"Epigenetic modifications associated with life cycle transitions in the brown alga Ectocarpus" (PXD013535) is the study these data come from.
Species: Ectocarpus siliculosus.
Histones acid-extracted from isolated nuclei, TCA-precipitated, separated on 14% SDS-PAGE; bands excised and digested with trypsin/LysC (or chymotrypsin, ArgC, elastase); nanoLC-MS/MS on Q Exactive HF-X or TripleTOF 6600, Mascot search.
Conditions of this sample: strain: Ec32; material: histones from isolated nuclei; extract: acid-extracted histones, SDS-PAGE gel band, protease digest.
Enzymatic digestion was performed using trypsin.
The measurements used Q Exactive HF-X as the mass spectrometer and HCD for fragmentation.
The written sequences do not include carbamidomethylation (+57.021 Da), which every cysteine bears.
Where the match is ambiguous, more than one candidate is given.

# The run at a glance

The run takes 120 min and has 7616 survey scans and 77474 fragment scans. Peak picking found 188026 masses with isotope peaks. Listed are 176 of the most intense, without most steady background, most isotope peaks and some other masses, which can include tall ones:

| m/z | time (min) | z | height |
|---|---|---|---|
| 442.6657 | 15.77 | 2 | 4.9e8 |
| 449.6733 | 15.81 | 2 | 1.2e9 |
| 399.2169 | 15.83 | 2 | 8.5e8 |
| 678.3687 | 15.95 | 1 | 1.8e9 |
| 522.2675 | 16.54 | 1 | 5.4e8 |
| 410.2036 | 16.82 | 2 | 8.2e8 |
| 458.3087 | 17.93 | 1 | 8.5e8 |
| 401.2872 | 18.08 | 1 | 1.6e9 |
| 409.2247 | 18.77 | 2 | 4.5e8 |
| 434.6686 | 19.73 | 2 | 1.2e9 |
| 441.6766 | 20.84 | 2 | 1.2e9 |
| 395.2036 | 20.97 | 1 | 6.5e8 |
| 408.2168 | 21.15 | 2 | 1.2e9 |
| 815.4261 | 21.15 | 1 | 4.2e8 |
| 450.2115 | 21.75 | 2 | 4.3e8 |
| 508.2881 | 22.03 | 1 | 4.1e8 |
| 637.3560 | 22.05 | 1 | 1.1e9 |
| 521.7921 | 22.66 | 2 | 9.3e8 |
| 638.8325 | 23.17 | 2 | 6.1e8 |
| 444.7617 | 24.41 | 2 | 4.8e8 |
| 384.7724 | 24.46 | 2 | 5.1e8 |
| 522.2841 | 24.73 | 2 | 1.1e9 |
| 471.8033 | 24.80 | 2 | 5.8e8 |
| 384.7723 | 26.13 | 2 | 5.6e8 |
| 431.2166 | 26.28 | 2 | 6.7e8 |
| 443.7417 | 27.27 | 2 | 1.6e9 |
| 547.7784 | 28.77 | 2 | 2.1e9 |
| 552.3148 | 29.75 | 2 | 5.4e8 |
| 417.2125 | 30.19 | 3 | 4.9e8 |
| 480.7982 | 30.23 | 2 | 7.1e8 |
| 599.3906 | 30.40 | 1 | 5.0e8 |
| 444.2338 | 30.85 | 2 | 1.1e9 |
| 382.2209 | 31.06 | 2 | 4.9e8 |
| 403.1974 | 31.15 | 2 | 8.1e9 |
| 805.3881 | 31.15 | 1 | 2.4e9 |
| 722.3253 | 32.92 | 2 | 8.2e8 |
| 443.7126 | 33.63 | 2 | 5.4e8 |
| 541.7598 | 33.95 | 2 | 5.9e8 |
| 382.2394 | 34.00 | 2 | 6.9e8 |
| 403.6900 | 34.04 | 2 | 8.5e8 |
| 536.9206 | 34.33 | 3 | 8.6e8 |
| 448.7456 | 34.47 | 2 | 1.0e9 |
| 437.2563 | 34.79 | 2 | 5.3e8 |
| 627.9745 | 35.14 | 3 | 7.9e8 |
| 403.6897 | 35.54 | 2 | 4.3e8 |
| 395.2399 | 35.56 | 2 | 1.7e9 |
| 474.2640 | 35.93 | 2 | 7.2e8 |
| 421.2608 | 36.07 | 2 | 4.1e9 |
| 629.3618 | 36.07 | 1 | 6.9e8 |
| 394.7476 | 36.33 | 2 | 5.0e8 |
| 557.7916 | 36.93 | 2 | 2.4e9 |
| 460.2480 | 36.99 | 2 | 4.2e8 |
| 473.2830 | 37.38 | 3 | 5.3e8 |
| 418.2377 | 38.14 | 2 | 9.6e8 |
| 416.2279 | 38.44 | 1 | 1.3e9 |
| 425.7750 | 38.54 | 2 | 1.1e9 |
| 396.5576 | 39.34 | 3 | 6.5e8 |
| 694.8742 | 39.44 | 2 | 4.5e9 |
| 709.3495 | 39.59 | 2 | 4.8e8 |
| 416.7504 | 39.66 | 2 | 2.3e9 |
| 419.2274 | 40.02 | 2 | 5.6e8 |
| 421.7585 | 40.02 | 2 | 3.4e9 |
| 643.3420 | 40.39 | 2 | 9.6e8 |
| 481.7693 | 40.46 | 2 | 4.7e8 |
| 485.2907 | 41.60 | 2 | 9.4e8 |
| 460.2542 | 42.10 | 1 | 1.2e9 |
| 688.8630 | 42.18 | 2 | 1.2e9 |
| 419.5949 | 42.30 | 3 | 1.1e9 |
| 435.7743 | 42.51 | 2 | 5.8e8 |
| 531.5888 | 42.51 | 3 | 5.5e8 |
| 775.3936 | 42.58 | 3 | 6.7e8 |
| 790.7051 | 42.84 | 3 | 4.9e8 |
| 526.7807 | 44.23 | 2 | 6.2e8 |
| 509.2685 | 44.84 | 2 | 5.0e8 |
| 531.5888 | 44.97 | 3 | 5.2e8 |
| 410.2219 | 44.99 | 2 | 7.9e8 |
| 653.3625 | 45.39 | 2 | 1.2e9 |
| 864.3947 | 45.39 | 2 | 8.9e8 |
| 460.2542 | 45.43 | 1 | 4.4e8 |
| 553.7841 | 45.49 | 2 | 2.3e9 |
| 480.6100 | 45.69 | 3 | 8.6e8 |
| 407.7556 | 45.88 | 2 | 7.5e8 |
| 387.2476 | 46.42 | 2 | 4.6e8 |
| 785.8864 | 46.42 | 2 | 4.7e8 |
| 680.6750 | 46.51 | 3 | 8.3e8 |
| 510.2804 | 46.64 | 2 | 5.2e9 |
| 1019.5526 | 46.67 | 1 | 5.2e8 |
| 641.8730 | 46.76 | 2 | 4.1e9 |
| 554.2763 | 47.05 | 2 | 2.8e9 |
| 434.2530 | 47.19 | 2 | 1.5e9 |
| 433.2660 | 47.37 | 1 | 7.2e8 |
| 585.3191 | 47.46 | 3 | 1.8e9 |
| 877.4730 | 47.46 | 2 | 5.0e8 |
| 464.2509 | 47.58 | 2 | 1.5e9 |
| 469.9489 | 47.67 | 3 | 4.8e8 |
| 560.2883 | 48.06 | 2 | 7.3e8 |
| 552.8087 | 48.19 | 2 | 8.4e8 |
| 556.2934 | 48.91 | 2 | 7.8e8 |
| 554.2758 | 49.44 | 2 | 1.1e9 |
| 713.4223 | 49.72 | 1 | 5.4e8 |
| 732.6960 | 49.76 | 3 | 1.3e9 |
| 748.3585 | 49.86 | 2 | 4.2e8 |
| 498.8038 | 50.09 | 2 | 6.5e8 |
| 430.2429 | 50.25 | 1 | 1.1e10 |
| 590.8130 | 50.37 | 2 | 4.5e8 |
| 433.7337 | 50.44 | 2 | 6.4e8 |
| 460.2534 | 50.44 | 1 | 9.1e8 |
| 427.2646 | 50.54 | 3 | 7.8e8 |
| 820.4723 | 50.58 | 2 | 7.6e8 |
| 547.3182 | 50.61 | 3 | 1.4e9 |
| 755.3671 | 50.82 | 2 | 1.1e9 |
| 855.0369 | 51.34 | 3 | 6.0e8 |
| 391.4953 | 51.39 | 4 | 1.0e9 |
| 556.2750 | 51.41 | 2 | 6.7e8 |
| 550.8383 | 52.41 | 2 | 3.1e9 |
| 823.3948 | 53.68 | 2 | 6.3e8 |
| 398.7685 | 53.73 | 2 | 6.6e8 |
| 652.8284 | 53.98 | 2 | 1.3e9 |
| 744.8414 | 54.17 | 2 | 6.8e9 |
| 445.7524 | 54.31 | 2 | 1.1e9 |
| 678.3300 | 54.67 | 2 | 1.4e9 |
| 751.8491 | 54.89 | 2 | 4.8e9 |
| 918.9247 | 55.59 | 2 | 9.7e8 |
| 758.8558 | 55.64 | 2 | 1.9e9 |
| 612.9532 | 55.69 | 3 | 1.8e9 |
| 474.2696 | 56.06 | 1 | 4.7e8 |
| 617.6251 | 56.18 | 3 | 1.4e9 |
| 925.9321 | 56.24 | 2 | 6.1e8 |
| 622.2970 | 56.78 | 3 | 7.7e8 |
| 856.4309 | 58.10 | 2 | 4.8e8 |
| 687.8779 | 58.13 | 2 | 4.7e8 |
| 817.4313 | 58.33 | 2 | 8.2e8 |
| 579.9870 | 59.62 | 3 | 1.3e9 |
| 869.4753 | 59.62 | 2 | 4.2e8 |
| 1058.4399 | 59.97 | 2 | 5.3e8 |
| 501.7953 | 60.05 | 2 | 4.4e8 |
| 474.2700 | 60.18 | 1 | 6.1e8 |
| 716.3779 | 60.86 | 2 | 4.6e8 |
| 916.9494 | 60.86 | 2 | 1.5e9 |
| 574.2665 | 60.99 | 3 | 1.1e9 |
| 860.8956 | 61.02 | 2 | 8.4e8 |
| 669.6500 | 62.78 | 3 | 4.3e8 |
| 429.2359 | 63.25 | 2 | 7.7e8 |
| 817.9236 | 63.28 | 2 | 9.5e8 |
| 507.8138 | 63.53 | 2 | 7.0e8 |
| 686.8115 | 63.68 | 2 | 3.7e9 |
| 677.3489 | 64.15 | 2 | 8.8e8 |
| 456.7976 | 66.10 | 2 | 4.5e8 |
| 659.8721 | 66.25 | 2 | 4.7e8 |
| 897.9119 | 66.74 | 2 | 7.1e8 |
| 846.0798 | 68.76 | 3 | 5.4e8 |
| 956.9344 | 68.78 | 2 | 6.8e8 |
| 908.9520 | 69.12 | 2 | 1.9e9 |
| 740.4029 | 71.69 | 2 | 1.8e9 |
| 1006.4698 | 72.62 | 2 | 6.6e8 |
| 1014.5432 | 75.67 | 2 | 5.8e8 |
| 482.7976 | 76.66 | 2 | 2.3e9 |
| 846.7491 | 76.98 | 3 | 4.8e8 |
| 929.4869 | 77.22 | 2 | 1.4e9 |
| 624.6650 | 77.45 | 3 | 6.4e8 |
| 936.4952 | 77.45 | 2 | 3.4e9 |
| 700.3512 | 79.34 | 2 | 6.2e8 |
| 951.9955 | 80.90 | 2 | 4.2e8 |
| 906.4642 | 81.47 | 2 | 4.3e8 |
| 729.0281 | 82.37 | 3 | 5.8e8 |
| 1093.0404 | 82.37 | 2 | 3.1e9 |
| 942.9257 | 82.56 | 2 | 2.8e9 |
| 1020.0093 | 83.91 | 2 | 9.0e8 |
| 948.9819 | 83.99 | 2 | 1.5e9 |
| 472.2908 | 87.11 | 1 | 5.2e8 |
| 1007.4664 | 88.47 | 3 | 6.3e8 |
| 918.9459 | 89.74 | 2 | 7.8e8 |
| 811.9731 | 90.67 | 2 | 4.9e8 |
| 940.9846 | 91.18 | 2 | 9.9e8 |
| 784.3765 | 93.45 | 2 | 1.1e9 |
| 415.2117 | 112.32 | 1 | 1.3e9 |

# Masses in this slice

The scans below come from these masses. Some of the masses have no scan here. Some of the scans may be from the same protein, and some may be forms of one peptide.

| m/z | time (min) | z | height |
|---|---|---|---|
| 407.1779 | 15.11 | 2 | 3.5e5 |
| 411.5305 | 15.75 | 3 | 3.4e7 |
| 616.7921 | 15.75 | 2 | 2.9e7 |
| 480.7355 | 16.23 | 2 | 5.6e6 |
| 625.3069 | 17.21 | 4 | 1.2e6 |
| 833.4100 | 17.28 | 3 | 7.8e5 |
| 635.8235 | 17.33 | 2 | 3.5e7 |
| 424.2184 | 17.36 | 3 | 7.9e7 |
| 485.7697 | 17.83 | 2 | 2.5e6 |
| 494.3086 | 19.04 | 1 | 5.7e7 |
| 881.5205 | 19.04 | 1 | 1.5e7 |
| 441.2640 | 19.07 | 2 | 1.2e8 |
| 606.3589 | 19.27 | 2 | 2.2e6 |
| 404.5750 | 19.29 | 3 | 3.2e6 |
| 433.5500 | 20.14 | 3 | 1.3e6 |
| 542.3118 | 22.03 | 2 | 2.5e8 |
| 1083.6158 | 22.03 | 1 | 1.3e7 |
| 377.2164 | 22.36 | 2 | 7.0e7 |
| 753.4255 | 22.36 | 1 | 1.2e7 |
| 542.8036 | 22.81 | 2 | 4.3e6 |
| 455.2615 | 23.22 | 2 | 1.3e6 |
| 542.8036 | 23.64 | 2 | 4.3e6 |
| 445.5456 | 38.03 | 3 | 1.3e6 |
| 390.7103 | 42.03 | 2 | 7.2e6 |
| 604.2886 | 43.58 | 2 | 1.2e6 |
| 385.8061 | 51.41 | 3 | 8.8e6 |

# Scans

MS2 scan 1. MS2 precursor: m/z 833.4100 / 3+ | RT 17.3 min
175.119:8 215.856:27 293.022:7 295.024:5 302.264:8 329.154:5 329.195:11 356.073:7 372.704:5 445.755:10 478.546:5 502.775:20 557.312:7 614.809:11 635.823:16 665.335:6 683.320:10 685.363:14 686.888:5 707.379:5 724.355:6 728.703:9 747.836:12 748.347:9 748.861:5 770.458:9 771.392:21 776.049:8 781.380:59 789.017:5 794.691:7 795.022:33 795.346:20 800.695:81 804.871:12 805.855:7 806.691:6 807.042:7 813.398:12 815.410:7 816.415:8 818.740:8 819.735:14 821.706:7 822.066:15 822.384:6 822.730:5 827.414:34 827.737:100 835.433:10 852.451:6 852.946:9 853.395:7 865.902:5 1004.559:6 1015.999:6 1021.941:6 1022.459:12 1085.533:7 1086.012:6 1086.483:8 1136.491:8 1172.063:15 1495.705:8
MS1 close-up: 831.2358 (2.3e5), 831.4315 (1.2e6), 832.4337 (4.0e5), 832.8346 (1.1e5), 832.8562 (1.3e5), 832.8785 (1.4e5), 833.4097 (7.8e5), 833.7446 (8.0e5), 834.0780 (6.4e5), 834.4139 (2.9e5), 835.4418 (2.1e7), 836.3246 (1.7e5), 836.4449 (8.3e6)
Best hit: GEEEHGRPGHK[Methyl]HEGGPPPGGRPGR
Reliability: 40%
Source protein: Uncharacterized protein (Esi_0020_0174, D8LI04), if the peptide is right
Fragment assignments:
mz,ion
827.737,p-NH3^3
827.414,p-H2O^3
771.392,y_22^3
502.775,y_11^2
795.346,b_7
635.823,y_13^2
747.836,b_13^2
804.871,b_15^2
329.195,y_3
614.809,b_11^2
683.320,b_12^2
445.755,y_9^2
852.946,y_17^2 isotope
1086.483,b_10
175.119,y_1
853.395,b_16^2
1085.533,b_21^2
852.451,y_17^2
1004.559,y_11

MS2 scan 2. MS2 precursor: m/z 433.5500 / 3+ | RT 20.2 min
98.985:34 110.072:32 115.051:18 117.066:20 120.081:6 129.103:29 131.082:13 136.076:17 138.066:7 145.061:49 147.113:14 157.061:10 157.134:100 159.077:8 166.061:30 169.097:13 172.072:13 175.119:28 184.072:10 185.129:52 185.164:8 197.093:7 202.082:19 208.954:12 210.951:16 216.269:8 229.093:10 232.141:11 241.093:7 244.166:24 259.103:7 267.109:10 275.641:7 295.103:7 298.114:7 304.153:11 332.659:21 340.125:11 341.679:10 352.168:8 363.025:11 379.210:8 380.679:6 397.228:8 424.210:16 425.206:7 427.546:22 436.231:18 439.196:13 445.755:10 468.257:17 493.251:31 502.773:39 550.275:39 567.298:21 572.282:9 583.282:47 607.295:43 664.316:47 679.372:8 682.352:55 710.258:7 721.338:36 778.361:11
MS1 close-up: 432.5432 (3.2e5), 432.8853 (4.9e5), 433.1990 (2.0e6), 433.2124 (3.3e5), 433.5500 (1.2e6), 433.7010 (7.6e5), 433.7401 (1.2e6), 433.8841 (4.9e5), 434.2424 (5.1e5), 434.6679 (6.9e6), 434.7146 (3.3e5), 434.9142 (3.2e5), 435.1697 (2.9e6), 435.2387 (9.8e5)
Best hit: [Formyl]-HEGGPPPGGRPGR
Reliability: 80%
Source protein: Uncharacterized protein (Esi_0020_0174, D8LI04), if the peptide is right
Fragment assignments:
mz,ion
502.773,y_11^2
110.072,immonium H
166.061,b_1
175.119,y_1
427.546,p-H2O^3
567.298,y_12^2
232.141,y_2
267.109,a_2
445.755,y_9^2
397.228,y_8^2
679.372,y_7-NH3
138.066,a_1
295.103,b_2

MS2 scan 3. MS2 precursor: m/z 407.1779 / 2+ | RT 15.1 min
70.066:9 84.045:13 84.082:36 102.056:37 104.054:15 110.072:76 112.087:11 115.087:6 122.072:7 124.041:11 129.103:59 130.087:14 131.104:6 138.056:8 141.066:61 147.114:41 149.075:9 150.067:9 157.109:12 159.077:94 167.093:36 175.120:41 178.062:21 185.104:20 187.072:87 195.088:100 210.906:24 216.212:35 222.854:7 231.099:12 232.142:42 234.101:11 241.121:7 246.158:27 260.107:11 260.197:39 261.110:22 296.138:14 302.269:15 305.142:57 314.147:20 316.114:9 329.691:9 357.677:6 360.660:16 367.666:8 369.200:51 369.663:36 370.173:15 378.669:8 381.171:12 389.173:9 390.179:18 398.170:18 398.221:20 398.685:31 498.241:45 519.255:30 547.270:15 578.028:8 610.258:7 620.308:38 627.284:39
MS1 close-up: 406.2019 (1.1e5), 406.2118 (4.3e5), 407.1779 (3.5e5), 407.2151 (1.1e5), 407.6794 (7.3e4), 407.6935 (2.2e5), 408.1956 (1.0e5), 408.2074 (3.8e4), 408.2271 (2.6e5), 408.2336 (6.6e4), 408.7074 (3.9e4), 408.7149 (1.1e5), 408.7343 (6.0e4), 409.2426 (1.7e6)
Best hit: GEEEHGR
Reliability: 99%
Source protein: Uncharacterized protein (Esi_0020_0174, D8LI04)
Fragment assignments:
mz,ion
159.077,a_2
187.072,b_2
110.072,immonium H
305.142,y_5-H2O^2
369.200,y_3
498.241,y_4
232.142,y_2
175.120,y_1
627.284,y_5
102.056,immonium E
369.663,y_6-H2O^2
314.147,y_5^2
398.170,p-H2O^2
84.045,immonium E-H2O
157.109,y_1-H2O
112.087,immonium R-NH3
316.114,b_3
378.669,y_6^2
610.258,y_5-NH3

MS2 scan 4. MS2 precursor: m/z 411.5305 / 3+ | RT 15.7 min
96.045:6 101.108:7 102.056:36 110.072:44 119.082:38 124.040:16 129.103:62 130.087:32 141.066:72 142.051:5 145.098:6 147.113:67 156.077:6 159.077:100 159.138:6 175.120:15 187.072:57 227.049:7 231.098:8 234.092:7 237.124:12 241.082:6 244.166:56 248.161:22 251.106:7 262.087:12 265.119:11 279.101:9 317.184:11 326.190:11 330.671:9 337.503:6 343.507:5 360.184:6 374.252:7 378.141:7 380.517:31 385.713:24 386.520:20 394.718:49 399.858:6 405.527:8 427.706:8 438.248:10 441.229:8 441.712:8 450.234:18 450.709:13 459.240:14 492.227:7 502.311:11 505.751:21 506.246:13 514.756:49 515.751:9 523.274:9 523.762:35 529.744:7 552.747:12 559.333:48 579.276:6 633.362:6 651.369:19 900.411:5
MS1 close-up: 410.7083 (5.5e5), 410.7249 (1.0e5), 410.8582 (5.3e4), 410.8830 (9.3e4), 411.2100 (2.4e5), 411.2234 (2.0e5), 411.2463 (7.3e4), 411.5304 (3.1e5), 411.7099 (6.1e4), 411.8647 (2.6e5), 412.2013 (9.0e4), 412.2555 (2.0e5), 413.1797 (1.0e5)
Against scan 3, the neutral mass is about 419.23 Da heavier. Shared peaks include that scan's b_2. Moved by the same mass, divided by the ion's charge: scan 3's y_2 to 651.369 (y_6 here), y_5^2 to 523.762 (y_9^2 here).
Best hit: GEEEHGRPGHK
Reliability: 99%
Source protein: Uncharacterized protein (Esi_0020_0174, D8LI04)
Fragment assignments:
mz,ion
159.077,a_2
147.113,y_1
129.103,y_1-H2O
187.072,b_2
514.756,y_9-H2O^2
394.718,y_7^2
110.072,immonium H
102.056,immonium E
523.762,y_9^2
130.087,y_1-NH3
651.369,y_6
450.234,y_8-H2O^2
459.240,y_8^2
326.190,y_6^2
438.248,y_4
405.527,p-H2O^3
101.108,immonium K
579.276,y_10-H2O^2

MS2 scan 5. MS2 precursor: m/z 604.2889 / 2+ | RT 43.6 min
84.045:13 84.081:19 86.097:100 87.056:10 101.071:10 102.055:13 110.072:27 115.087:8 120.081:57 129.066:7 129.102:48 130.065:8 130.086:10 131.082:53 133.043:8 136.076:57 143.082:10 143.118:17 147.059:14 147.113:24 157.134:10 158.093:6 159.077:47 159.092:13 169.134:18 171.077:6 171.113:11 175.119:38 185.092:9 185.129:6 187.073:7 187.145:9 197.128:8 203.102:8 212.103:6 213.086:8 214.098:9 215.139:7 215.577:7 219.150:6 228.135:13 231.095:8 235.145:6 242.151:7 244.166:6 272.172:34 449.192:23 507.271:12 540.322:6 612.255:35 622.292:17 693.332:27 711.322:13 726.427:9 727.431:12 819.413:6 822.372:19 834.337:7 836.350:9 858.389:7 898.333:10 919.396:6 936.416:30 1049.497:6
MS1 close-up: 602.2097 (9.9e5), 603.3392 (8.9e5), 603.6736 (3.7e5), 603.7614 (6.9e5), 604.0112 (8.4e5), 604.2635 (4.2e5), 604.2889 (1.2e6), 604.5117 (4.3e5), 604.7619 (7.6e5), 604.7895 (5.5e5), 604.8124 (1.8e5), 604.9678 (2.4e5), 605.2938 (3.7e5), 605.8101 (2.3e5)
Best hit: SALNEADNAFR
Reliability: 99%
Source protein: Transmembrane protein (Esi_0073_0077, D7G6B6)
Fragment assignments:
mz,ion
86.097,immonium L/I
120.081,immonium F
131.082,a_2
159.077,b_2
175.119,y_1
936.416,y_8
693.332,y_6
822.372,y_7
622.292,y_5
102.055,immonium E
84.045,immonium E-H2O
507.271,y_4
87.056,immonium N
919.396,y_8-NH3
158.093,y_1-NH3
244.166,a_3
1049.497,y_9

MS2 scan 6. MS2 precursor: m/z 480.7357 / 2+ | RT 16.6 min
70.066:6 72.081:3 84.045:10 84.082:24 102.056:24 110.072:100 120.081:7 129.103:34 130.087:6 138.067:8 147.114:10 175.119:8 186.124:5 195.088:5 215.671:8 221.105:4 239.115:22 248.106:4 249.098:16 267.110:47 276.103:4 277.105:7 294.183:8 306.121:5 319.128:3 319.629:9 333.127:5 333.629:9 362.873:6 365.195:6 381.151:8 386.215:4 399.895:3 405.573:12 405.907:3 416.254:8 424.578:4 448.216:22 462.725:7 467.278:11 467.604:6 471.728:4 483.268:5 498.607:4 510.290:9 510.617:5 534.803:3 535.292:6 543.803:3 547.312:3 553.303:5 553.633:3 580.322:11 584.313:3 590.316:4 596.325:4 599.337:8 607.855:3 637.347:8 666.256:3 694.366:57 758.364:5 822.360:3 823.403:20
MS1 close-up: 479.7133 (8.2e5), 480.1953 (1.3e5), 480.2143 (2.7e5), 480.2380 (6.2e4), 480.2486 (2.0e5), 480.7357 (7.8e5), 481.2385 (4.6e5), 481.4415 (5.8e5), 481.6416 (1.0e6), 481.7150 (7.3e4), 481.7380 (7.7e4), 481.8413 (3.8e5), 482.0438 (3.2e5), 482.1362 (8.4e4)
Best hit: HEGGPPPGGR
Reliability: 99%
Source protein: Uncharacterized protein (Esi_0020_0174, D8LI04)
Fragment assignments:
mz,ion
110.072,immonium H
694.366,y_8
267.110,b_2
102.056,immonium E
239.115,a_2
823.403,y_9
249.098,b_2-H2O
580.322,y_6
84.045,immonium E-H2O
175.119,y_1
381.151,b_4
637.347,y_7
70.066,immonium P
483.268,y_5
306.121,b_3-H2O
471.728,p-H2O^2
386.215,y_4

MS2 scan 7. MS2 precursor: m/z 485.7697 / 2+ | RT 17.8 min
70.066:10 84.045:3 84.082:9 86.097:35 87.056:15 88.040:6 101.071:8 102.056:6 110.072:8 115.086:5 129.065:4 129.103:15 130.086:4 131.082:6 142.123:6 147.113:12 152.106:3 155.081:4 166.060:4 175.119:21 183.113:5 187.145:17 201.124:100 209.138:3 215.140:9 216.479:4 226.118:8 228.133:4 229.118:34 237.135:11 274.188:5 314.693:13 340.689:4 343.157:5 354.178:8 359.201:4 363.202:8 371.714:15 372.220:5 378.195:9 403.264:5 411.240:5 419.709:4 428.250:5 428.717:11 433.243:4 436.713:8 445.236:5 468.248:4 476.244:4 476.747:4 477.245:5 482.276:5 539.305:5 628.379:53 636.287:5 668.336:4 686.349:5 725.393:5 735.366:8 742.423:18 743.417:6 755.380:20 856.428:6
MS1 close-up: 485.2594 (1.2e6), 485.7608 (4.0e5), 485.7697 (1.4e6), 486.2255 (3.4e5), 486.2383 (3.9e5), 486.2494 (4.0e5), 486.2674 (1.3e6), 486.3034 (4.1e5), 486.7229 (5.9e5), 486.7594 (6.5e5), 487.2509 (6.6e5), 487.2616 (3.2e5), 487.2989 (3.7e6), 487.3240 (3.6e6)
Best hit: DLNPQQKK
Reliability: 98%
Source protein: Uncharacterized protein (Esi_0020_0174, D8LI04)
Fragment assignments:
mz,ion
201.124,a_2
628.379,y_5
86.097,immonium L/I
229.118,b_2
742.423,y_6
371.714,y_6^2
87.056,immonium N
129.103,y_1-H2O
314.693,y_5^2
147.113,y_1
70.066,immonium P
84.082,immonium K-NH3
101.071,immonium Q
363.202,y_6-NH3^2
354.178,internal PQQ
226.118,internal PQ
88.040,a_1
725.393,y_6-NH3
343.157,b_3
403.264,y_3
428.250,y_7^2
130.086,y_1-NH3
228.133,internal LN
84.045,immonium Q-NH3

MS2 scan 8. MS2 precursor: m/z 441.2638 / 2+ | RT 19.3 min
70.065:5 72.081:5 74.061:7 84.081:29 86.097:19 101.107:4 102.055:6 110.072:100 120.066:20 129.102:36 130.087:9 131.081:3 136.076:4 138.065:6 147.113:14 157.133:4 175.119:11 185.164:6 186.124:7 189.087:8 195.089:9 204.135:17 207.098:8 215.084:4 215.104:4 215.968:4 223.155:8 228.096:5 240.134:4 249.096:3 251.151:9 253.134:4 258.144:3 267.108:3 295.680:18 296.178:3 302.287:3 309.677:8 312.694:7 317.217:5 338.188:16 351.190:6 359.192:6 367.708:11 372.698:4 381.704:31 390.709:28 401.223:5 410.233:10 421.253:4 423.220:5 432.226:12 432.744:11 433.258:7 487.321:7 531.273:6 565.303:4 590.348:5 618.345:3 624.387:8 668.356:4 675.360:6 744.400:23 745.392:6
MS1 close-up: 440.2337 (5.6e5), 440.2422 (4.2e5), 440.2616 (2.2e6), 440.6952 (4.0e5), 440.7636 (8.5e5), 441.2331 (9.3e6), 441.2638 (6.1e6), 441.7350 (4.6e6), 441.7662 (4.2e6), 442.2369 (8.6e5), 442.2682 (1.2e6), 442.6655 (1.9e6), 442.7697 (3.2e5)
Best hit: KEHGILGK
Reliability: 99%
Source protein: Uncharacterized protein (Esi_0020_0174, D8LI04)
Fragment assignments:
mz,ion
110.072,immonium H
129.102,y_1-H2O
84.081,immonium K-NH3
86.097,immonium L/I
204.135,y_2
147.113,y_1
432.744,p-NH3^2
130.087,y_1-NH3
624.387,y_6
312.694,y_6^2
487.321,y_5
186.124,y_2-H2O
102.055,immonium E
317.217,y_3
565.303,b_5
240.134,b_2-H2O
101.107,a_1
421.253,internal HGIL
258.144,b_2

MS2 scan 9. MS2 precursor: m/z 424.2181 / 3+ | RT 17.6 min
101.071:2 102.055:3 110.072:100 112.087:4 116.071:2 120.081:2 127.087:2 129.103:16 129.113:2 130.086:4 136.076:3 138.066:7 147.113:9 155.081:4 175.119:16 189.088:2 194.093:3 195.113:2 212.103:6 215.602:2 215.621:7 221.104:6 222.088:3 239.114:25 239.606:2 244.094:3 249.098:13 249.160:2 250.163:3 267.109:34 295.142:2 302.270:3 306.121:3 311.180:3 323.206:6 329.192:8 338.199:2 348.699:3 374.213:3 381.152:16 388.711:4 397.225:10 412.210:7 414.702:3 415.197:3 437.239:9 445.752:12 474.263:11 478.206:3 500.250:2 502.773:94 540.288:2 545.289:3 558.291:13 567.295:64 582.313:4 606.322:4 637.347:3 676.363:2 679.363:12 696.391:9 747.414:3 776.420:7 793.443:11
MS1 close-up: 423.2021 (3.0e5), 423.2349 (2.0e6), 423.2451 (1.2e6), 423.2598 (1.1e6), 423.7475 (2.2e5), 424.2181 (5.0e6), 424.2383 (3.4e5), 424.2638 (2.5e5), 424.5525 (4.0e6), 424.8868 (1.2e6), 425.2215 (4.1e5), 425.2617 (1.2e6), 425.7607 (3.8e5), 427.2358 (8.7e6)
Relative to scan 6, this peptide measures about 310.18 Da heavier. The peaks in common include that scan's b_2, b_4 and y_1. Moved by the same mass: that scan's y_4 to 696.391 (y_7 here), y_5 to 793.443 (y_8 here).
Best hit: HEGGPPPGGRPGR
Reliability: 99%
Source protein: Uncharacterized protein (Esi_0020_0174, D8LI04)
Fragment assignments:
mz,ion
110.072,immonium H
502.773,y_11^2
567.295,y_12^2
267.109,b_2
239.114,a_2
381.152,b_4
175.119,y_1
558.291,y_12-H2O^2
249.098,b_2-H2O
445.752,y_9^2
679.363,y_7-NH3
474.263,y_10^2
793.443,y_8
397.225,y_8^2
696.391,y_7
437.239,y_9-NH3^2
329.192,y_3
776.420,y_8-NH3
212.103,internal GGP
388.711,y_8-NH3^2
582.313,y_6-NH3
155.081,internal GP
112.087,immonium R-NH3
348.699,y_7^2
306.121,b_3-H2O
478.206,b_5
102.055,immonium E
244.094,internal EGG
239.606,b_5^2
127.087,internal GP-CO
195.113,internal PP
129.113,immonium R

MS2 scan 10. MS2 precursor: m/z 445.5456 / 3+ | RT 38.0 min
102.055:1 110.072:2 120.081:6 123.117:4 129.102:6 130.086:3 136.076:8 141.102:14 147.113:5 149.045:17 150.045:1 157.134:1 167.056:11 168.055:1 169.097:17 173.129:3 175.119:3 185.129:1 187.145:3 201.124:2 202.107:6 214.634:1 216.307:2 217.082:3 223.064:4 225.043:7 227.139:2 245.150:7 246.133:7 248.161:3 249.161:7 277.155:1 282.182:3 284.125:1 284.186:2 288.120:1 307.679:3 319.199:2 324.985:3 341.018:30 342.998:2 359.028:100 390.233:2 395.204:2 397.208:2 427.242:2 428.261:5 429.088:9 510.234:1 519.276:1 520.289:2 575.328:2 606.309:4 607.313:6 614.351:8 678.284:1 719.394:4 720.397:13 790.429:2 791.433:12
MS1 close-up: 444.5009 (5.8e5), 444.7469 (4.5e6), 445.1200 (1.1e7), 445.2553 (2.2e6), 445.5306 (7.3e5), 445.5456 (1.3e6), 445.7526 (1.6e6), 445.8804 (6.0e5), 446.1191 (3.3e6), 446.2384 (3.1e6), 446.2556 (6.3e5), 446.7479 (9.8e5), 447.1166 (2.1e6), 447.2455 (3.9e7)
Best hit: DEEEEKFPGVR
Reliability: 35%
Source protein: Uncharacterized protein (Esi_0020_0174, D8LI04), if the peptide is right
Fragment assignments:
mz,ion
120.081,immonium F
428.261,y_4
217.082,a_2
175.119,y_1
575.328,y_5
214.634,y_4^2
102.055,immonium E

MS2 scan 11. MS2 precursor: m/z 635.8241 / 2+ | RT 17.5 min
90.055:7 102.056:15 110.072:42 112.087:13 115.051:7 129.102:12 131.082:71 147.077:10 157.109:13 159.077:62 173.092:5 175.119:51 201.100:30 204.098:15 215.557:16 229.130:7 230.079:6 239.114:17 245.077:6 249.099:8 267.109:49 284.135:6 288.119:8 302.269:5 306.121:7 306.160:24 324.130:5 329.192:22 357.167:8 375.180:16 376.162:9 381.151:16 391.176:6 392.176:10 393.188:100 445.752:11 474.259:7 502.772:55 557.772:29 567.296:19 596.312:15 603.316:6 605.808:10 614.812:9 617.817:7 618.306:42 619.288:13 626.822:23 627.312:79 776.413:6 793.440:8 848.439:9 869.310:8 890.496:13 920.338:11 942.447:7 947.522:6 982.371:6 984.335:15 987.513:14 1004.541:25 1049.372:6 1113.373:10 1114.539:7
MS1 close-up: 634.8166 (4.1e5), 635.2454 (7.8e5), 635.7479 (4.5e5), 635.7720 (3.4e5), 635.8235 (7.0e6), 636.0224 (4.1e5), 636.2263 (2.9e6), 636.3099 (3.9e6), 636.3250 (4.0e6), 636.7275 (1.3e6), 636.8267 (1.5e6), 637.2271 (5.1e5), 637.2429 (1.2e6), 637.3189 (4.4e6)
Same neutral mass as scan 9, in a different charge state and at about the same time. Recurring here: scan 9's b_4, y_1, y_3, y_8, y_9^2, y_10^2, y_11^2 and y_12^2.
Best hit: HEGGPPPGGRPGR
Reliability: 99%
Source protein: Uncharacterized protein (Esi_0020_0174, D8LI04)
Fragment assignments:
mz,ion
627.312,p-NH3^2
502.772,y_11^2
175.119,y_1
267.109,b_2
110.072,immonium H
1004.541,y_11
626.822,p-H2O^2
329.192,y_3
567.296,y_12^2
239.114,a_2
381.151,b_4
102.056,immonium E
987.513,y_11-NH3
157.109,y_1-H2O
112.087,immonium R-NH3
890.496,y_9
445.752,y_9^2
249.099,b_2-H2O
793.440,y_8
474.259,y_10^2
306.121,b_3-H2O
942.447,b_10
115.051,internal GG
947.522,y_10
776.413,y_8-NH3
324.130,b_3

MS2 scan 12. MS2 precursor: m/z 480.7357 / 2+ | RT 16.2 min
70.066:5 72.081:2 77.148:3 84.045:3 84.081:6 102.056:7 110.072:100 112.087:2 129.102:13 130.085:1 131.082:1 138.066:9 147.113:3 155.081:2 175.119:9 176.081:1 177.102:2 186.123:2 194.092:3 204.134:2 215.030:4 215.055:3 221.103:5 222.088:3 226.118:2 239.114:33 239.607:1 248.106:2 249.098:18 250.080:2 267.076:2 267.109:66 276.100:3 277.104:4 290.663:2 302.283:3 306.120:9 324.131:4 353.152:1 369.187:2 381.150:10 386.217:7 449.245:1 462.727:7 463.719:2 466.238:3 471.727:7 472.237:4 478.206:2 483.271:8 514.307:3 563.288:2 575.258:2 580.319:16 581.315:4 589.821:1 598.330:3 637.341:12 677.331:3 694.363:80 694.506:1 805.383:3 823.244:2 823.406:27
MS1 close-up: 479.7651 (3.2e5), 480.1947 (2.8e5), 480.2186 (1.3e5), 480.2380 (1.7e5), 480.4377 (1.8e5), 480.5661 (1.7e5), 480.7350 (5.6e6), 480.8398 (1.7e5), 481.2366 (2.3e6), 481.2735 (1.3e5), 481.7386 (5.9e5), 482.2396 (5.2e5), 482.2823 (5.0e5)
The same precursor as scan 6 and at about the same time. The peaks in common include that scan's b_4, y_1, y_4, y_5, y_6, y_7, y_8 and y_9.
Best hit: HEGGPPPGGR
Reliability: 99%
Source protein: Uncharacterized protein (Esi_0020_0174, D8LI04)
Fragment assignments:
mz,ion
110.072,immonium H
694.363,y_8
267.109,b_2
239.114,a_2
823.406,y_9
249.098,b_2-H2O
580.319,y_6
637.341,y_7
381.150,b_4
306.120,b_3-H2O
175.119,y_1
483.271,y_5
471.727,p-H2O^2
102.056,immonium E
386.217,y_4
70.066,immonium P
324.131,b_3
677.331,y_8-NH3
466.238,y_5-NH3
84.045,immonium E-H2O
290.663,y_6^2
478.206,b_5
563.288,y_6-NH3
112.087,immonium R-NH3
369.187,y_4-NH3
155.081,internal GP
575.258,b_6
239.607,b_5^2

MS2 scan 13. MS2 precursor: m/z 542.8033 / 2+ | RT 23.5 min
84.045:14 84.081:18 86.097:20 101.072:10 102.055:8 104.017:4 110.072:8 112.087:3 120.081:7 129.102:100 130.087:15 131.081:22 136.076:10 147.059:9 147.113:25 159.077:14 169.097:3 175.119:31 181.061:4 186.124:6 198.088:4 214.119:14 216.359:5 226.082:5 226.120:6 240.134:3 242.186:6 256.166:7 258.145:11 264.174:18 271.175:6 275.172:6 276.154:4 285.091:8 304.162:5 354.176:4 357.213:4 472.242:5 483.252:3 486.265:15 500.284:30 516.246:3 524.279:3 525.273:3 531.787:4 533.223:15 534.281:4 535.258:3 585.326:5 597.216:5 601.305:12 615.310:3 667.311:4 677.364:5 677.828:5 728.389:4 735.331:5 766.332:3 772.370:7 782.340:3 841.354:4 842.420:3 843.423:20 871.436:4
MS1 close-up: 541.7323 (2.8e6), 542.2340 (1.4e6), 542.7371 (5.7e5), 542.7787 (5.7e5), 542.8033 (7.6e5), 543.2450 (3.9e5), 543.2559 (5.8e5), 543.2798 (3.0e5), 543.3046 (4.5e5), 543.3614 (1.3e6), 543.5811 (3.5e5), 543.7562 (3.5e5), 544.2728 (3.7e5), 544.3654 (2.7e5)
Best hit: IKDLN[Deamidated]PQQK
Reliability: 99%
Source protein: Uncharacterized protein (Esi_0020_0174, D8LI04)
Fragment assignments:
mz,ion
129.102,y_1-H2O
500.284,y_4
147.113,y_1
843.423,y_7
86.097,immonium L/I
84.081,immonium K-NH3
486.265,y_8^2
130.087,y_1-NH3
84.045,immonium Q-NH3
258.145,y_2-NH3
101.072,immonium Q
242.186,b_2
275.172,y_2
472.242,internal KDLN[Deamidated]
585.326,b_5
728.389,y_6
354.176,internal PQQ
357.213,b_3
615.310,y_5
483.252,y_4-NH3

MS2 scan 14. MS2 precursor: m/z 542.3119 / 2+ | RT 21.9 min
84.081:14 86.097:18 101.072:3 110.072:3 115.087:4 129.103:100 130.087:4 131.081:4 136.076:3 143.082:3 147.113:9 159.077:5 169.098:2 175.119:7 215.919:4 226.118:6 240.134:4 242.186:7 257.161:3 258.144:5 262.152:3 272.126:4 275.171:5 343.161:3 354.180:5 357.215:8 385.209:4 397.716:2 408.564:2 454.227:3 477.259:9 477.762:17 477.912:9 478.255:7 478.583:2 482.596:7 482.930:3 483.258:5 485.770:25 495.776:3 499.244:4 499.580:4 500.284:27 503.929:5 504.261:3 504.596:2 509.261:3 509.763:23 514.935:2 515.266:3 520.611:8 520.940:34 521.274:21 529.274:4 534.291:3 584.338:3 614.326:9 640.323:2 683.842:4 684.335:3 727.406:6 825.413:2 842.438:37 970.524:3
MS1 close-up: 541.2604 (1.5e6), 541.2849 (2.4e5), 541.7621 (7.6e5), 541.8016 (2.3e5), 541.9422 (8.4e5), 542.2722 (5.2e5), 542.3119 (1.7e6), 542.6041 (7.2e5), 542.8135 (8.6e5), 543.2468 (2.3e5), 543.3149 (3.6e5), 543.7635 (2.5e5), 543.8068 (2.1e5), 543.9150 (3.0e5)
Against scan 13, this peptide measures about 0.98 Da lighter. Recurring here: that scan's b_2, b_3, y_1, y_2 and y_4. Moved by the same mass, divided by the ion's charge: that scan's b_5 to 584.338, y_5 to 614.326, y_6 to 727.406, y_7 to 842.438, y_8^2 to 485.770.
Best hit: IKDLNPQQK
Reliability: 99%
Source protein: Uncharacterized protein (Esi_0020_0174, D8LI04)
Fragment assignments:
mz,ion
129.103,y_1-H2O
842.438,y_7
500.284,y_4
485.770,y_8^2
86.097,immonium L/I
84.081,immonium K-NH3
477.259,y_8-NH3^2
147.113,y_1
614.326,y_5
357.215,b_3
242.186,b_2
727.406,y_6
258.144,y_2-NH3
275.171,y_2
483.258,y_4-NH3
354.180,internal PQQ
130.087,y_1-NH3
584.338,b_5
970.524,y_8
343.161,internal DLN
257.161,y_2-H2O
101.072,immonium Q
825.413,y_7-NH3

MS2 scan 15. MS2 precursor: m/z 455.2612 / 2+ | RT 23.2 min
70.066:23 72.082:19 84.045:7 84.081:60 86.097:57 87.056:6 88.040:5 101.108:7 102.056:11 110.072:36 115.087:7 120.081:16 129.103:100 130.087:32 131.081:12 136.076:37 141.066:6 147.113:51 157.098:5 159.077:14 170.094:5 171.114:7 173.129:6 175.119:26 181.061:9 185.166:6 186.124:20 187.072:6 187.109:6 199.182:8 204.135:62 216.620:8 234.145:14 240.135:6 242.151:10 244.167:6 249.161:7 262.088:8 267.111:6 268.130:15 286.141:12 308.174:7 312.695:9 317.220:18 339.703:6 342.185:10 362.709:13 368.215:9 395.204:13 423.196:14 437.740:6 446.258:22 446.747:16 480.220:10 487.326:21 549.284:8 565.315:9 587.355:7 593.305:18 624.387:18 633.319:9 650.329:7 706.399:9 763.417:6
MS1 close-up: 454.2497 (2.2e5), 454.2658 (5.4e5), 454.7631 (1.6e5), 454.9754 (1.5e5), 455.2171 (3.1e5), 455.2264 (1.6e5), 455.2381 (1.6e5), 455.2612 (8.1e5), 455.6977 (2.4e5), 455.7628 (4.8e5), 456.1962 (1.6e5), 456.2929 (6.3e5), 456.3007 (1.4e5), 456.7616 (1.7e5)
Compared with scan 8, the neutral mass is about 27.99 Da heavier. Recurring here: scan 8's y_1, y_2, y_3, y_5, y_6 and y_6^2. Moved by the same mass: that scan's b_2 to 286.141, b_5 to 593.305.
Best hit: [Formyl]-KEHGILGK
Reliability: 85%
Alternative assignments: K[Formyl]EHGILGK, probability 5%
Same sequence; the site is what is uncertain.
Source protein: Uncharacterized protein (Esi_0020_0174, D8LI04)
Fragment assignments, assuming the first:
mz,ion
129.103,a_1
204.135,y_2
84.081,immonium K-NH3
86.097,immonium L/I
147.113,y_1
110.072,immonium H
130.087,y_1-NH3
446.258,p-H2O^2
487.326,y_5
186.124,y_2-H2O
593.305,b_5
624.387,y_6
317.220,y_3
446.747,p-NH3^2
268.130,b_2-H2O
423.196,b_3
395.204,a_3
286.141,b_2
102.056,immonium E
480.220,b_4
312.695,y_6^2
565.315,a_5
368.215,y_7-H2O^2
706.399,b_6
84.045,immonium E-H2O
308.174,internal HGI
101.108,immonium K
171.114,internal GI
267.111,internal EH
187.109,y_2-NH3
244.167,y_5^2
763.417,b_7
157.098,b_1

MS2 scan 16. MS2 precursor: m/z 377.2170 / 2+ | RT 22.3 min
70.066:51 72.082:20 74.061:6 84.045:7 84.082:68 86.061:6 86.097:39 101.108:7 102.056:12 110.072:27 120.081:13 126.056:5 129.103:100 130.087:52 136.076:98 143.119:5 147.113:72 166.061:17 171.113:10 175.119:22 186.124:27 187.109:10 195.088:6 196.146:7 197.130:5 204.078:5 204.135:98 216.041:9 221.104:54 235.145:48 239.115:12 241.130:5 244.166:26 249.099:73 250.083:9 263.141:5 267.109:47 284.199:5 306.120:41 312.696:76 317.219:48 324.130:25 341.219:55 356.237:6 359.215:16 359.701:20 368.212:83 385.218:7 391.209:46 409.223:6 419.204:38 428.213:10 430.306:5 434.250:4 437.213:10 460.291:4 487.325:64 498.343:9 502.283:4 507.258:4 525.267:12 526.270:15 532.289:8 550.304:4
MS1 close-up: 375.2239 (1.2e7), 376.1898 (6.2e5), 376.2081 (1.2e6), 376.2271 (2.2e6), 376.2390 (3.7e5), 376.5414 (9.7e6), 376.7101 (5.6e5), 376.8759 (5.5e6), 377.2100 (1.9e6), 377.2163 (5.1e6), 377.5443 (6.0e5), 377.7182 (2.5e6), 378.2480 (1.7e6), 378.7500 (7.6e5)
Relative to scan 8, the neutral mass is about 128.09 Da lighter. Shared peaks include scan 8's y_1, y_2, y_3, y_5 and y_6^2. Shifted by that mass: that scan's b_5 to 437.213 (b_4 here).
Best hit: EHGILGK
Reliability: 99%
Source protein: Uncharacterized protein (Esi_0020_0174, D8LI04)
Fragment assignments:
mz,ion
129.103,y_1-H2O
204.135,y_2
368.212,p-H2O^2
312.696,y_6^2
249.099,b_2-H2O
147.113,y_1
84.082,immonium K-NH3
487.325,y_5
341.219,internal GILG
130.087,y_1-NH3
317.219,y_3
267.109,b_2
306.120,b_3-H2O
86.097,immonium L/I
419.204,b_4-H2O
110.072,immonium H
186.124,y_2-H2O
244.166,y_5^2
324.130,b_3
239.115,a_2
102.056,a_1
187.109,y_2-NH3
437.213,b_4
171.113,internal GI
532.289,b_5-H2O
84.045,immonium E-H2O
101.108,immonium K
195.088,internal HG
409.223,a_4
143.119,internal GI-CO
430.306,y_4
284.199,internal GIL
550.304,b_5

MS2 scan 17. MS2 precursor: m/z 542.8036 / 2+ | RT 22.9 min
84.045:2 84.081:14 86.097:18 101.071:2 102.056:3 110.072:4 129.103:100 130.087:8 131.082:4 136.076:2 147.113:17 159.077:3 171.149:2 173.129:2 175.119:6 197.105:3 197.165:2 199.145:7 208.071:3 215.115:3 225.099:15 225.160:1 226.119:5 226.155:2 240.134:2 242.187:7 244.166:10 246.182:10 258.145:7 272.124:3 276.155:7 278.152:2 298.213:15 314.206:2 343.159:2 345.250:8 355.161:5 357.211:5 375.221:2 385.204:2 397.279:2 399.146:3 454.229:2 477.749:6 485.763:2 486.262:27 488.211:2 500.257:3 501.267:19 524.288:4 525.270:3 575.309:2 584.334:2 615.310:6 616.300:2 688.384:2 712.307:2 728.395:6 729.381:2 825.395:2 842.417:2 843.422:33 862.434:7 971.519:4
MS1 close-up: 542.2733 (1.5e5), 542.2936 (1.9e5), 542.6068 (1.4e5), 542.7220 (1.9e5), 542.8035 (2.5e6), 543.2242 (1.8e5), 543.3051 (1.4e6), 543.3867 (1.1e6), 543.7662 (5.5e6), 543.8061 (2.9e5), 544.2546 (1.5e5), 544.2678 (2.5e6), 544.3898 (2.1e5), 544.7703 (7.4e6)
The same precursor as scan 13. A modification may sit on another residue here, which would move the fragments between the two sites. The peaks in common include scan 13's b_2, b_3, y_1, y_5, y_6, y_7 and y_8^2.
Best hit: IKDLNPQQ[Deamidated]K
Reliability: 95%
Source protein: Uncharacterized protein (Esi_0020_0174, D8LI04)
Fragment assignments:
mz,ion
129.103,y_1-H2O
843.422,y_7
486.262,y_8^2
501.267,y_4
86.097,immonium L/I
147.113,y_1
84.081,immonium K-NH3
130.087,y_1-NH3
242.187,b_2
258.145,y_2-H2O
276.155,y_2
615.310,y_5
728.395,y_6
477.749,y_8-NH3^2
355.161,internal PQQ[Deamidated]
357.211,b_3
971.519,y_8
101.071,immonium Q
84.045,immonium Q-NH3
343.159,internal DLN
225.160,b_2-NH3

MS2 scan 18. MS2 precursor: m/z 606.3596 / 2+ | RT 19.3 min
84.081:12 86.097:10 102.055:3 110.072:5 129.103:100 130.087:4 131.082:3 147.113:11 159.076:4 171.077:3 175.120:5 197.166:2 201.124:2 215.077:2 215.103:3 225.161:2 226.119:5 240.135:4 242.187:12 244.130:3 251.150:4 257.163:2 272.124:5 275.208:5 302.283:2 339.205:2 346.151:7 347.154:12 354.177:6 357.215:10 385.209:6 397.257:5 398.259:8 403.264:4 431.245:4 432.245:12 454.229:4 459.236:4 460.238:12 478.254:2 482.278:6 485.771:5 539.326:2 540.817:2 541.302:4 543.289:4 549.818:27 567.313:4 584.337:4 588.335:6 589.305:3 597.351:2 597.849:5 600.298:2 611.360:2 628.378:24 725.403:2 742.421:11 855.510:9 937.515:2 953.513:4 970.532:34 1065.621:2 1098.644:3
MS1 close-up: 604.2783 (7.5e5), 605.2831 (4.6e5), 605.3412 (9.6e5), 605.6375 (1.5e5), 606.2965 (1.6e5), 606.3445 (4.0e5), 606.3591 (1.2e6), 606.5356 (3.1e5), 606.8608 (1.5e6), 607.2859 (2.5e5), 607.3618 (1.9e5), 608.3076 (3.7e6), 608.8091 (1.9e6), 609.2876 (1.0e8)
Compared with scan 14, this peptide measures about 128.10 Da heavier. Shared peaks include scan 14's b_2, b_3, b_5 and y_1. Shifted by that mass: that scan's y_2 to 403.264 (y_3 here), y_4 to 628.378 (y_5 here), y_5 to 742.421 (y_6 here), y_6 to 855.510 (y_7 here), y_7 to 970.532 (y_8 here).
Best hit: IKDLNPQQKK
Reliability: 99%
Source protein: Uncharacterized protein (Esi_0020_0174, D8LI04)
Fragment assignments:
mz,ion
129.103,y_1-H2O
970.532,y_8
549.818,y_9^2
628.378,y_5
84.081,immonium K-NH3
242.187,b_2
742.421,y_6
147.113,y_1
357.215,b_3
86.097,immonium L/I
855.510,y_7
354.177,internal PQQ
485.771,y_8^2
226.119,internal PQ
597.849,p-NH3^2
275.208,y_2
541.302,y_9-NH3^2
130.087,y_1-NH3
584.337,b_5
567.313,b_5-NH3
953.513,y_8-NH3
403.264,y_3
244.130,internal KD
1098.644,y_9
597.351,p-H2O^2
611.360,y_5-NH3
225.161,b_2-NH3
937.515,b_8
257.163,internal QK
725.403,y_6-NH3
540.817,y_9-H2O^2
1065.621,b_9
339.205,b_3-H2O

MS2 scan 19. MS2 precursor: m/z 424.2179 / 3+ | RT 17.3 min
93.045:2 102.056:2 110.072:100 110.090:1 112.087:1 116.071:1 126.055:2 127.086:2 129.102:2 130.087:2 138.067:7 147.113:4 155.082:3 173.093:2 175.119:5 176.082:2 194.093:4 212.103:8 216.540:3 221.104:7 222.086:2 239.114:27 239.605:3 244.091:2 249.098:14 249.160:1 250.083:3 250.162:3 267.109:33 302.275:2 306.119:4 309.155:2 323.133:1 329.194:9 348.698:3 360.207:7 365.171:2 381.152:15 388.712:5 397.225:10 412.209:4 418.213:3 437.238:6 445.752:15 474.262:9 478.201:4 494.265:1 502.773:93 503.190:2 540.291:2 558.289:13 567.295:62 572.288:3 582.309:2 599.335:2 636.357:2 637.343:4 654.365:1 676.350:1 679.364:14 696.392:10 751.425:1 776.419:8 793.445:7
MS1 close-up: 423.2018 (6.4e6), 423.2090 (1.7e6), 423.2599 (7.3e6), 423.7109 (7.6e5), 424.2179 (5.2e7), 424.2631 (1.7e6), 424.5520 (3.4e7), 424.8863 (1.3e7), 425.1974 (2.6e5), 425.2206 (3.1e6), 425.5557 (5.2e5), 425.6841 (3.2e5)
The same precursor as scan 9 and at about the same time. The peaks in common include scan 9's y_7, y_7^2, y_8, y_8^2, y_9^2, y_10^2, y_11^2 and y_12^2.
Best hit: HEGGPPPGGRPGR
Reliability: 99%
Source protein: Uncharacterized protein (Esi_0020_0174, D8LI04)
Fragment assignments:
mz,ion
110.072,immonium H
502.773,y_11^2
567.295,y_12^2
267.109,b_2
239.114,a_2
445.752,y_9^2
381.152,b_4
679.364,y_7-NH3
249.098,b_2-H2O
558.289,y_12-H2O^2
696.392,y_7
397.225,y_8^2
329.194,y_3
474.262,y_10^2
776.419,y_8-NH3
212.103,internal GGP
793.445,y_8
437.238,y_9-NH3^2
388.712,y_8-NH3^2
175.119,y_1
306.119,b_3-H2O
478.201,b_5
348.698,y_7^2
239.605,b_5^2
418.213,p-H2O^3
155.082,internal GP
127.086,internal GP-CO
599.335,y_6
582.309,y_6-NH3
309.155,internal GGPP
244.091,internal EGG
365.171,b_8^2
102.056,immonium E
112.087,immonium R-NH3
494.265,y_11-NH3^2

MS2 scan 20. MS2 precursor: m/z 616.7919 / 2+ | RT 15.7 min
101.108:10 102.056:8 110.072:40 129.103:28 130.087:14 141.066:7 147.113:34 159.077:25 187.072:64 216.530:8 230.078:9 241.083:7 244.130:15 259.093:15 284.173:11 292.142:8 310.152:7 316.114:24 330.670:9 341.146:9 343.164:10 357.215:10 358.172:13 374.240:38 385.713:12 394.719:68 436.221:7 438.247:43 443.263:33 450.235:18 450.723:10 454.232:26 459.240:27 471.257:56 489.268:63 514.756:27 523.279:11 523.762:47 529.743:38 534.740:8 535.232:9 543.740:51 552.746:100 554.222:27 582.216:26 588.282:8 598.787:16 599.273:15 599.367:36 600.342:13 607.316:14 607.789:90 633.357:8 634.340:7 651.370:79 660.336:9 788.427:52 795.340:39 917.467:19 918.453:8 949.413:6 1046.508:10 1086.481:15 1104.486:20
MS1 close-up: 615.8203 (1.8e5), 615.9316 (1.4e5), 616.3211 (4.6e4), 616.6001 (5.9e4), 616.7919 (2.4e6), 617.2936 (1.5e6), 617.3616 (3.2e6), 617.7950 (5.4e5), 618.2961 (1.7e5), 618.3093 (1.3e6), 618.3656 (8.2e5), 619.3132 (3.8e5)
Same neutral mass as scan 4, at another charge and at about the same time. Recurring here: that scan's b_2, y_1, y_4, y_6, y_7^2, y_8^2 and y_9^2.
Best hit: GEEEHGRPGHK
Reliability: 99%
Source protein: Uncharacterized protein (Esi_0020_0174, D8LI04)
Fragment assignments:
mz,ion
607.789,p-H2O^2
651.370,y_6
394.719,y_7^2
187.072,b_2
788.427,y_7
543.740,b_10^2
523.762,y_9^2
438.247,y_4
110.072,immonium H
795.340,b_7
147.113,y_1
129.103,y_1-H2O
514.756,y_9-H2O^2
459.240,y_8^2
554.222,a_5
582.216,b_5
159.077,a_2
316.114,b_3
917.467,y_8
450.235,y_8-H2O^2
259.093,internal EE
1086.481,b_10
130.087,y_1-NH3
284.173,y_2
101.108,immonium K
450.723,y_8-NH3^2
1046.508,y_9
535.232,b_10-NH3^2
534.740,b_10-H2O^2
102.056,immonium E
292.142,internal PGH
588.282,y_10^2
241.083,internal EE-H2O
634.340,y_6-NH3
949.413,b_9

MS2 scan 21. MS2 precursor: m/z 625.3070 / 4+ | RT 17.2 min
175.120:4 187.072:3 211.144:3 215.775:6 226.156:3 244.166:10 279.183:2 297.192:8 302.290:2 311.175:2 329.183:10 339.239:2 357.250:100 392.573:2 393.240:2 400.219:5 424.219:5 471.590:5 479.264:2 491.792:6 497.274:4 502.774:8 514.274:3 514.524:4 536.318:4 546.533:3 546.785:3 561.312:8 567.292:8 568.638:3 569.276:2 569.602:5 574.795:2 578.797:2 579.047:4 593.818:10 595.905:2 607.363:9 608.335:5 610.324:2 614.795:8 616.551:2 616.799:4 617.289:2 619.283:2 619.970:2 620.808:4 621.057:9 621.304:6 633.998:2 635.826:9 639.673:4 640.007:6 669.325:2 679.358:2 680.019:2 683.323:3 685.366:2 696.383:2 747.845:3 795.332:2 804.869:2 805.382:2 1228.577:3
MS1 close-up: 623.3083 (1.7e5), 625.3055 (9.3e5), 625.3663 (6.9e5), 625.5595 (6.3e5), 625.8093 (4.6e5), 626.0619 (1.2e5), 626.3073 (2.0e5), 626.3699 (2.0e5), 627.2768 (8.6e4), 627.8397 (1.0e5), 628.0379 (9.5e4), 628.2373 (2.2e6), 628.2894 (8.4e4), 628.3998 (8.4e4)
Relative to scan 11, the neutral mass is about 1227.57 Da heavier. The peaks in common include that scan's y_1, y_11^2 and y_12^2.
Best hit: GEEEHGRPGHK[Methyl]HEGGPPPGGRPGR
Reliability: 50%
Alternative assignments: GEEEHGR[Methyl]PGHKHEGGPPPGGRPGR, probability 15%; GEE[Methyl]EHGRPGHKHEGGPPPGGRPGR, probability 10%; GEEE[Methyl]HGRPGHKHEGGPPPGGRPGR, probability 10%
Same sequence; the site is what is uncertain.
Source protein: Uncharacterized protein (Esi_0020_0174, D8LI04)
Fragment assignments, assuming the first:
mz,ion
621.057,p-NH3^4
635.826,y_13^2
614.795,b_11^2
567.292,y_12^2
502.774,y_11^2
621.304,p-NH3^4 isotope
640.007,y_19^3 isotope
471.590,y_14^3
424.219,y_13^3
620.808,p-H2O^4
639.673,y_19^3
579.047,y_22^4 isotope
175.120,y_1
187.072,b_2
747.845,b_13^2
568.638,y_17^3
546.785,y_21^4 isotope
1228.577,b_11
546.533,y_21^4
683.323,b_12^2
578.797,y_22^4
685.366,y_20^3
804.869,b_15^2
569.276,b_16^3
679.358,y_7-NH3
795.332,b_7
696.383,y_7

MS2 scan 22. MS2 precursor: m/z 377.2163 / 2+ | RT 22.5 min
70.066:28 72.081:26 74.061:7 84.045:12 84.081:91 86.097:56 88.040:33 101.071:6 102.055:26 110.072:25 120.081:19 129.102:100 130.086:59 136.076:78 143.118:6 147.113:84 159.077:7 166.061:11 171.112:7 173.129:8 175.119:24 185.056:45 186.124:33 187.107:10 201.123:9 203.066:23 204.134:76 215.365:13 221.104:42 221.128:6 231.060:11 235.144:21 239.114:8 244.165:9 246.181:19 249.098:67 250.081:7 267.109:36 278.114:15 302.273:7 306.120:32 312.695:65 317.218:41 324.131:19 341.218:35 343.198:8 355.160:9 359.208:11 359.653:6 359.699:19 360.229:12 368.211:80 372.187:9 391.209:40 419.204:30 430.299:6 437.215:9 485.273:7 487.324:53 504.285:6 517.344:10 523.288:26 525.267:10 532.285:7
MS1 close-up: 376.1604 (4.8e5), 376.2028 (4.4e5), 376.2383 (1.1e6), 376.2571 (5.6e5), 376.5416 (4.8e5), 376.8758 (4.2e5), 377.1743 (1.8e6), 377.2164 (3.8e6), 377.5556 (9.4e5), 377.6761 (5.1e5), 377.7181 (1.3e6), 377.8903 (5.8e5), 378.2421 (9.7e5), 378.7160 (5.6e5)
The same precursor as scan 16 and at about the same time. Recurring here: scan 16's b_4, y_1, y_2, y_3, y_4, y_5, y_5^2 and y_6^2.
Best hit: EHGILGK
Reliability: 99%
Source protein: Uncharacterized protein (Esi_0020_0174, D8LI04)
Fragment assignments:
mz,ion
129.102,y_1-H2O
84.081,immonium K-NH3
147.113,y_1
368.211,p-H2O^2
204.134,y_2
249.098,b_2-H2O
312.695,y_6^2
130.086,y_1-NH3
86.097,immonium L/I
487.324,y_5
317.218,y_3
267.109,b_2
341.218,internal GILG
186.124,y_2-H2O
306.120,b_3-H2O
419.204,b_4-H2O
102.055,a_1
110.072,immonium H
324.131,b_3
84.045,immonium E-H2O
187.107,y_2-NH3
437.215,b_4
244.165,y_5^2
239.114,a_2
532.285,b_5-H2O
171.112,internal GI
430.299,y_4
143.118,internal GI-CO

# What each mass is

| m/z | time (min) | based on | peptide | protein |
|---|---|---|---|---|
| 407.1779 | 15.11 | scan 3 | GEEEHGR | Uncharacterized protein (D8LI04) |
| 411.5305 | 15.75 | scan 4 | GEEEHGRPGHK | Uncharacterized protein (D8LI04) |
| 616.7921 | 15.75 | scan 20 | GEEEHGRPGHK | Uncharacterized protein (D8LI04) |
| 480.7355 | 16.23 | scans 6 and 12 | HEGGPPPGGR | Uncharacterized protein (D8LI04) |
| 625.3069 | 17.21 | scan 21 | GEEEHGRPGHK[Methyl]HEGGPPPGGRPGR (site uncertain) | Uncharacterized protein (D8LI04) |
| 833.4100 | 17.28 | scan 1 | GEEEHGRPGHK[Methyl]HEGGPPPGGRPGR (only a guess) | Uncharacterized protein (D8LI04), if the peptide is right |
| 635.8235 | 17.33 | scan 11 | HEGGPPPGGRPGR | Uncharacterized protein (D8LI04) |
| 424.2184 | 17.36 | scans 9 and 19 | HEGGPPPGGRPGR | Uncharacterized protein (D8LI04) |
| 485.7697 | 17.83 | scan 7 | DLNPQQKK | Uncharacterized protein (D8LI04) |
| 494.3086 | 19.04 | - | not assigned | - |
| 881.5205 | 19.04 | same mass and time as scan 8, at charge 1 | KEHGILGK | Uncharacterized protein (D8LI04) |
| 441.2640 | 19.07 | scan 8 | KEHGILGK | Uncharacterized protein (D8LI04) |
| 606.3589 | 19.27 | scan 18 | IKDLNPQQKK | Uncharacterized protein (D8LI04) |
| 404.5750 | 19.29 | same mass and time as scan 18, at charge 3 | IKDLNPQQKK | Uncharacterized protein (D8LI04) |
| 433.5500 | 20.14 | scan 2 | [Formyl]-HEGGPPPGGRPGR (uncertain) | Uncharacterized protein (D8LI04), if the peptide is right |
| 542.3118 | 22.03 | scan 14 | IKDLNPQQK | Uncharacterized protein (D8LI04) |
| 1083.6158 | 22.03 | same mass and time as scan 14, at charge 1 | IKDLNPQQK | Uncharacterized protein (D8LI04) |
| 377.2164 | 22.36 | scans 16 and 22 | EHGILGK | Uncharacterized protein (D8LI04) |
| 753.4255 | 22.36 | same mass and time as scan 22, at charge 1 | EHGILGK | Uncharacterized protein (D8LI04) |
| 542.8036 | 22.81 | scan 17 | IKDLNPQQ[Deamidated]K | Uncharacterized protein (D8LI04) |
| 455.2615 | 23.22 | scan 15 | [Formyl]-KEHGILGK (site uncertain) | Uncharacterized protein (D8LI04) |
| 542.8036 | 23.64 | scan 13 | IKDLN[Deamidated]PQQK | Uncharacterized protein (D8LI04) |
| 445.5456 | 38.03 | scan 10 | DEEEEKFPGVR (only a guess) | Uncharacterized protein (D8LI04), if the peptide is right |
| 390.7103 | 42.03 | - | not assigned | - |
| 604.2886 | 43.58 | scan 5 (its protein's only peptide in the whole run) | SALNEADNAFR | Transmembrane protein (D7G6B6) (rests on one peptide) |
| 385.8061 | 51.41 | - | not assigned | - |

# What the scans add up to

- Scans 3, 4, 6, 7, 8, 9, 11, 12, 13, 14, 15, 16, 17, 18, 19, 20, 21 and 22: 10 peptides of Uncharacterized protein (Esi_0020_0174, D8LI04). These scans cover residues 21-44 and 102-119 of its 142 residues. Scans 1, 2 and 10 may belong here too.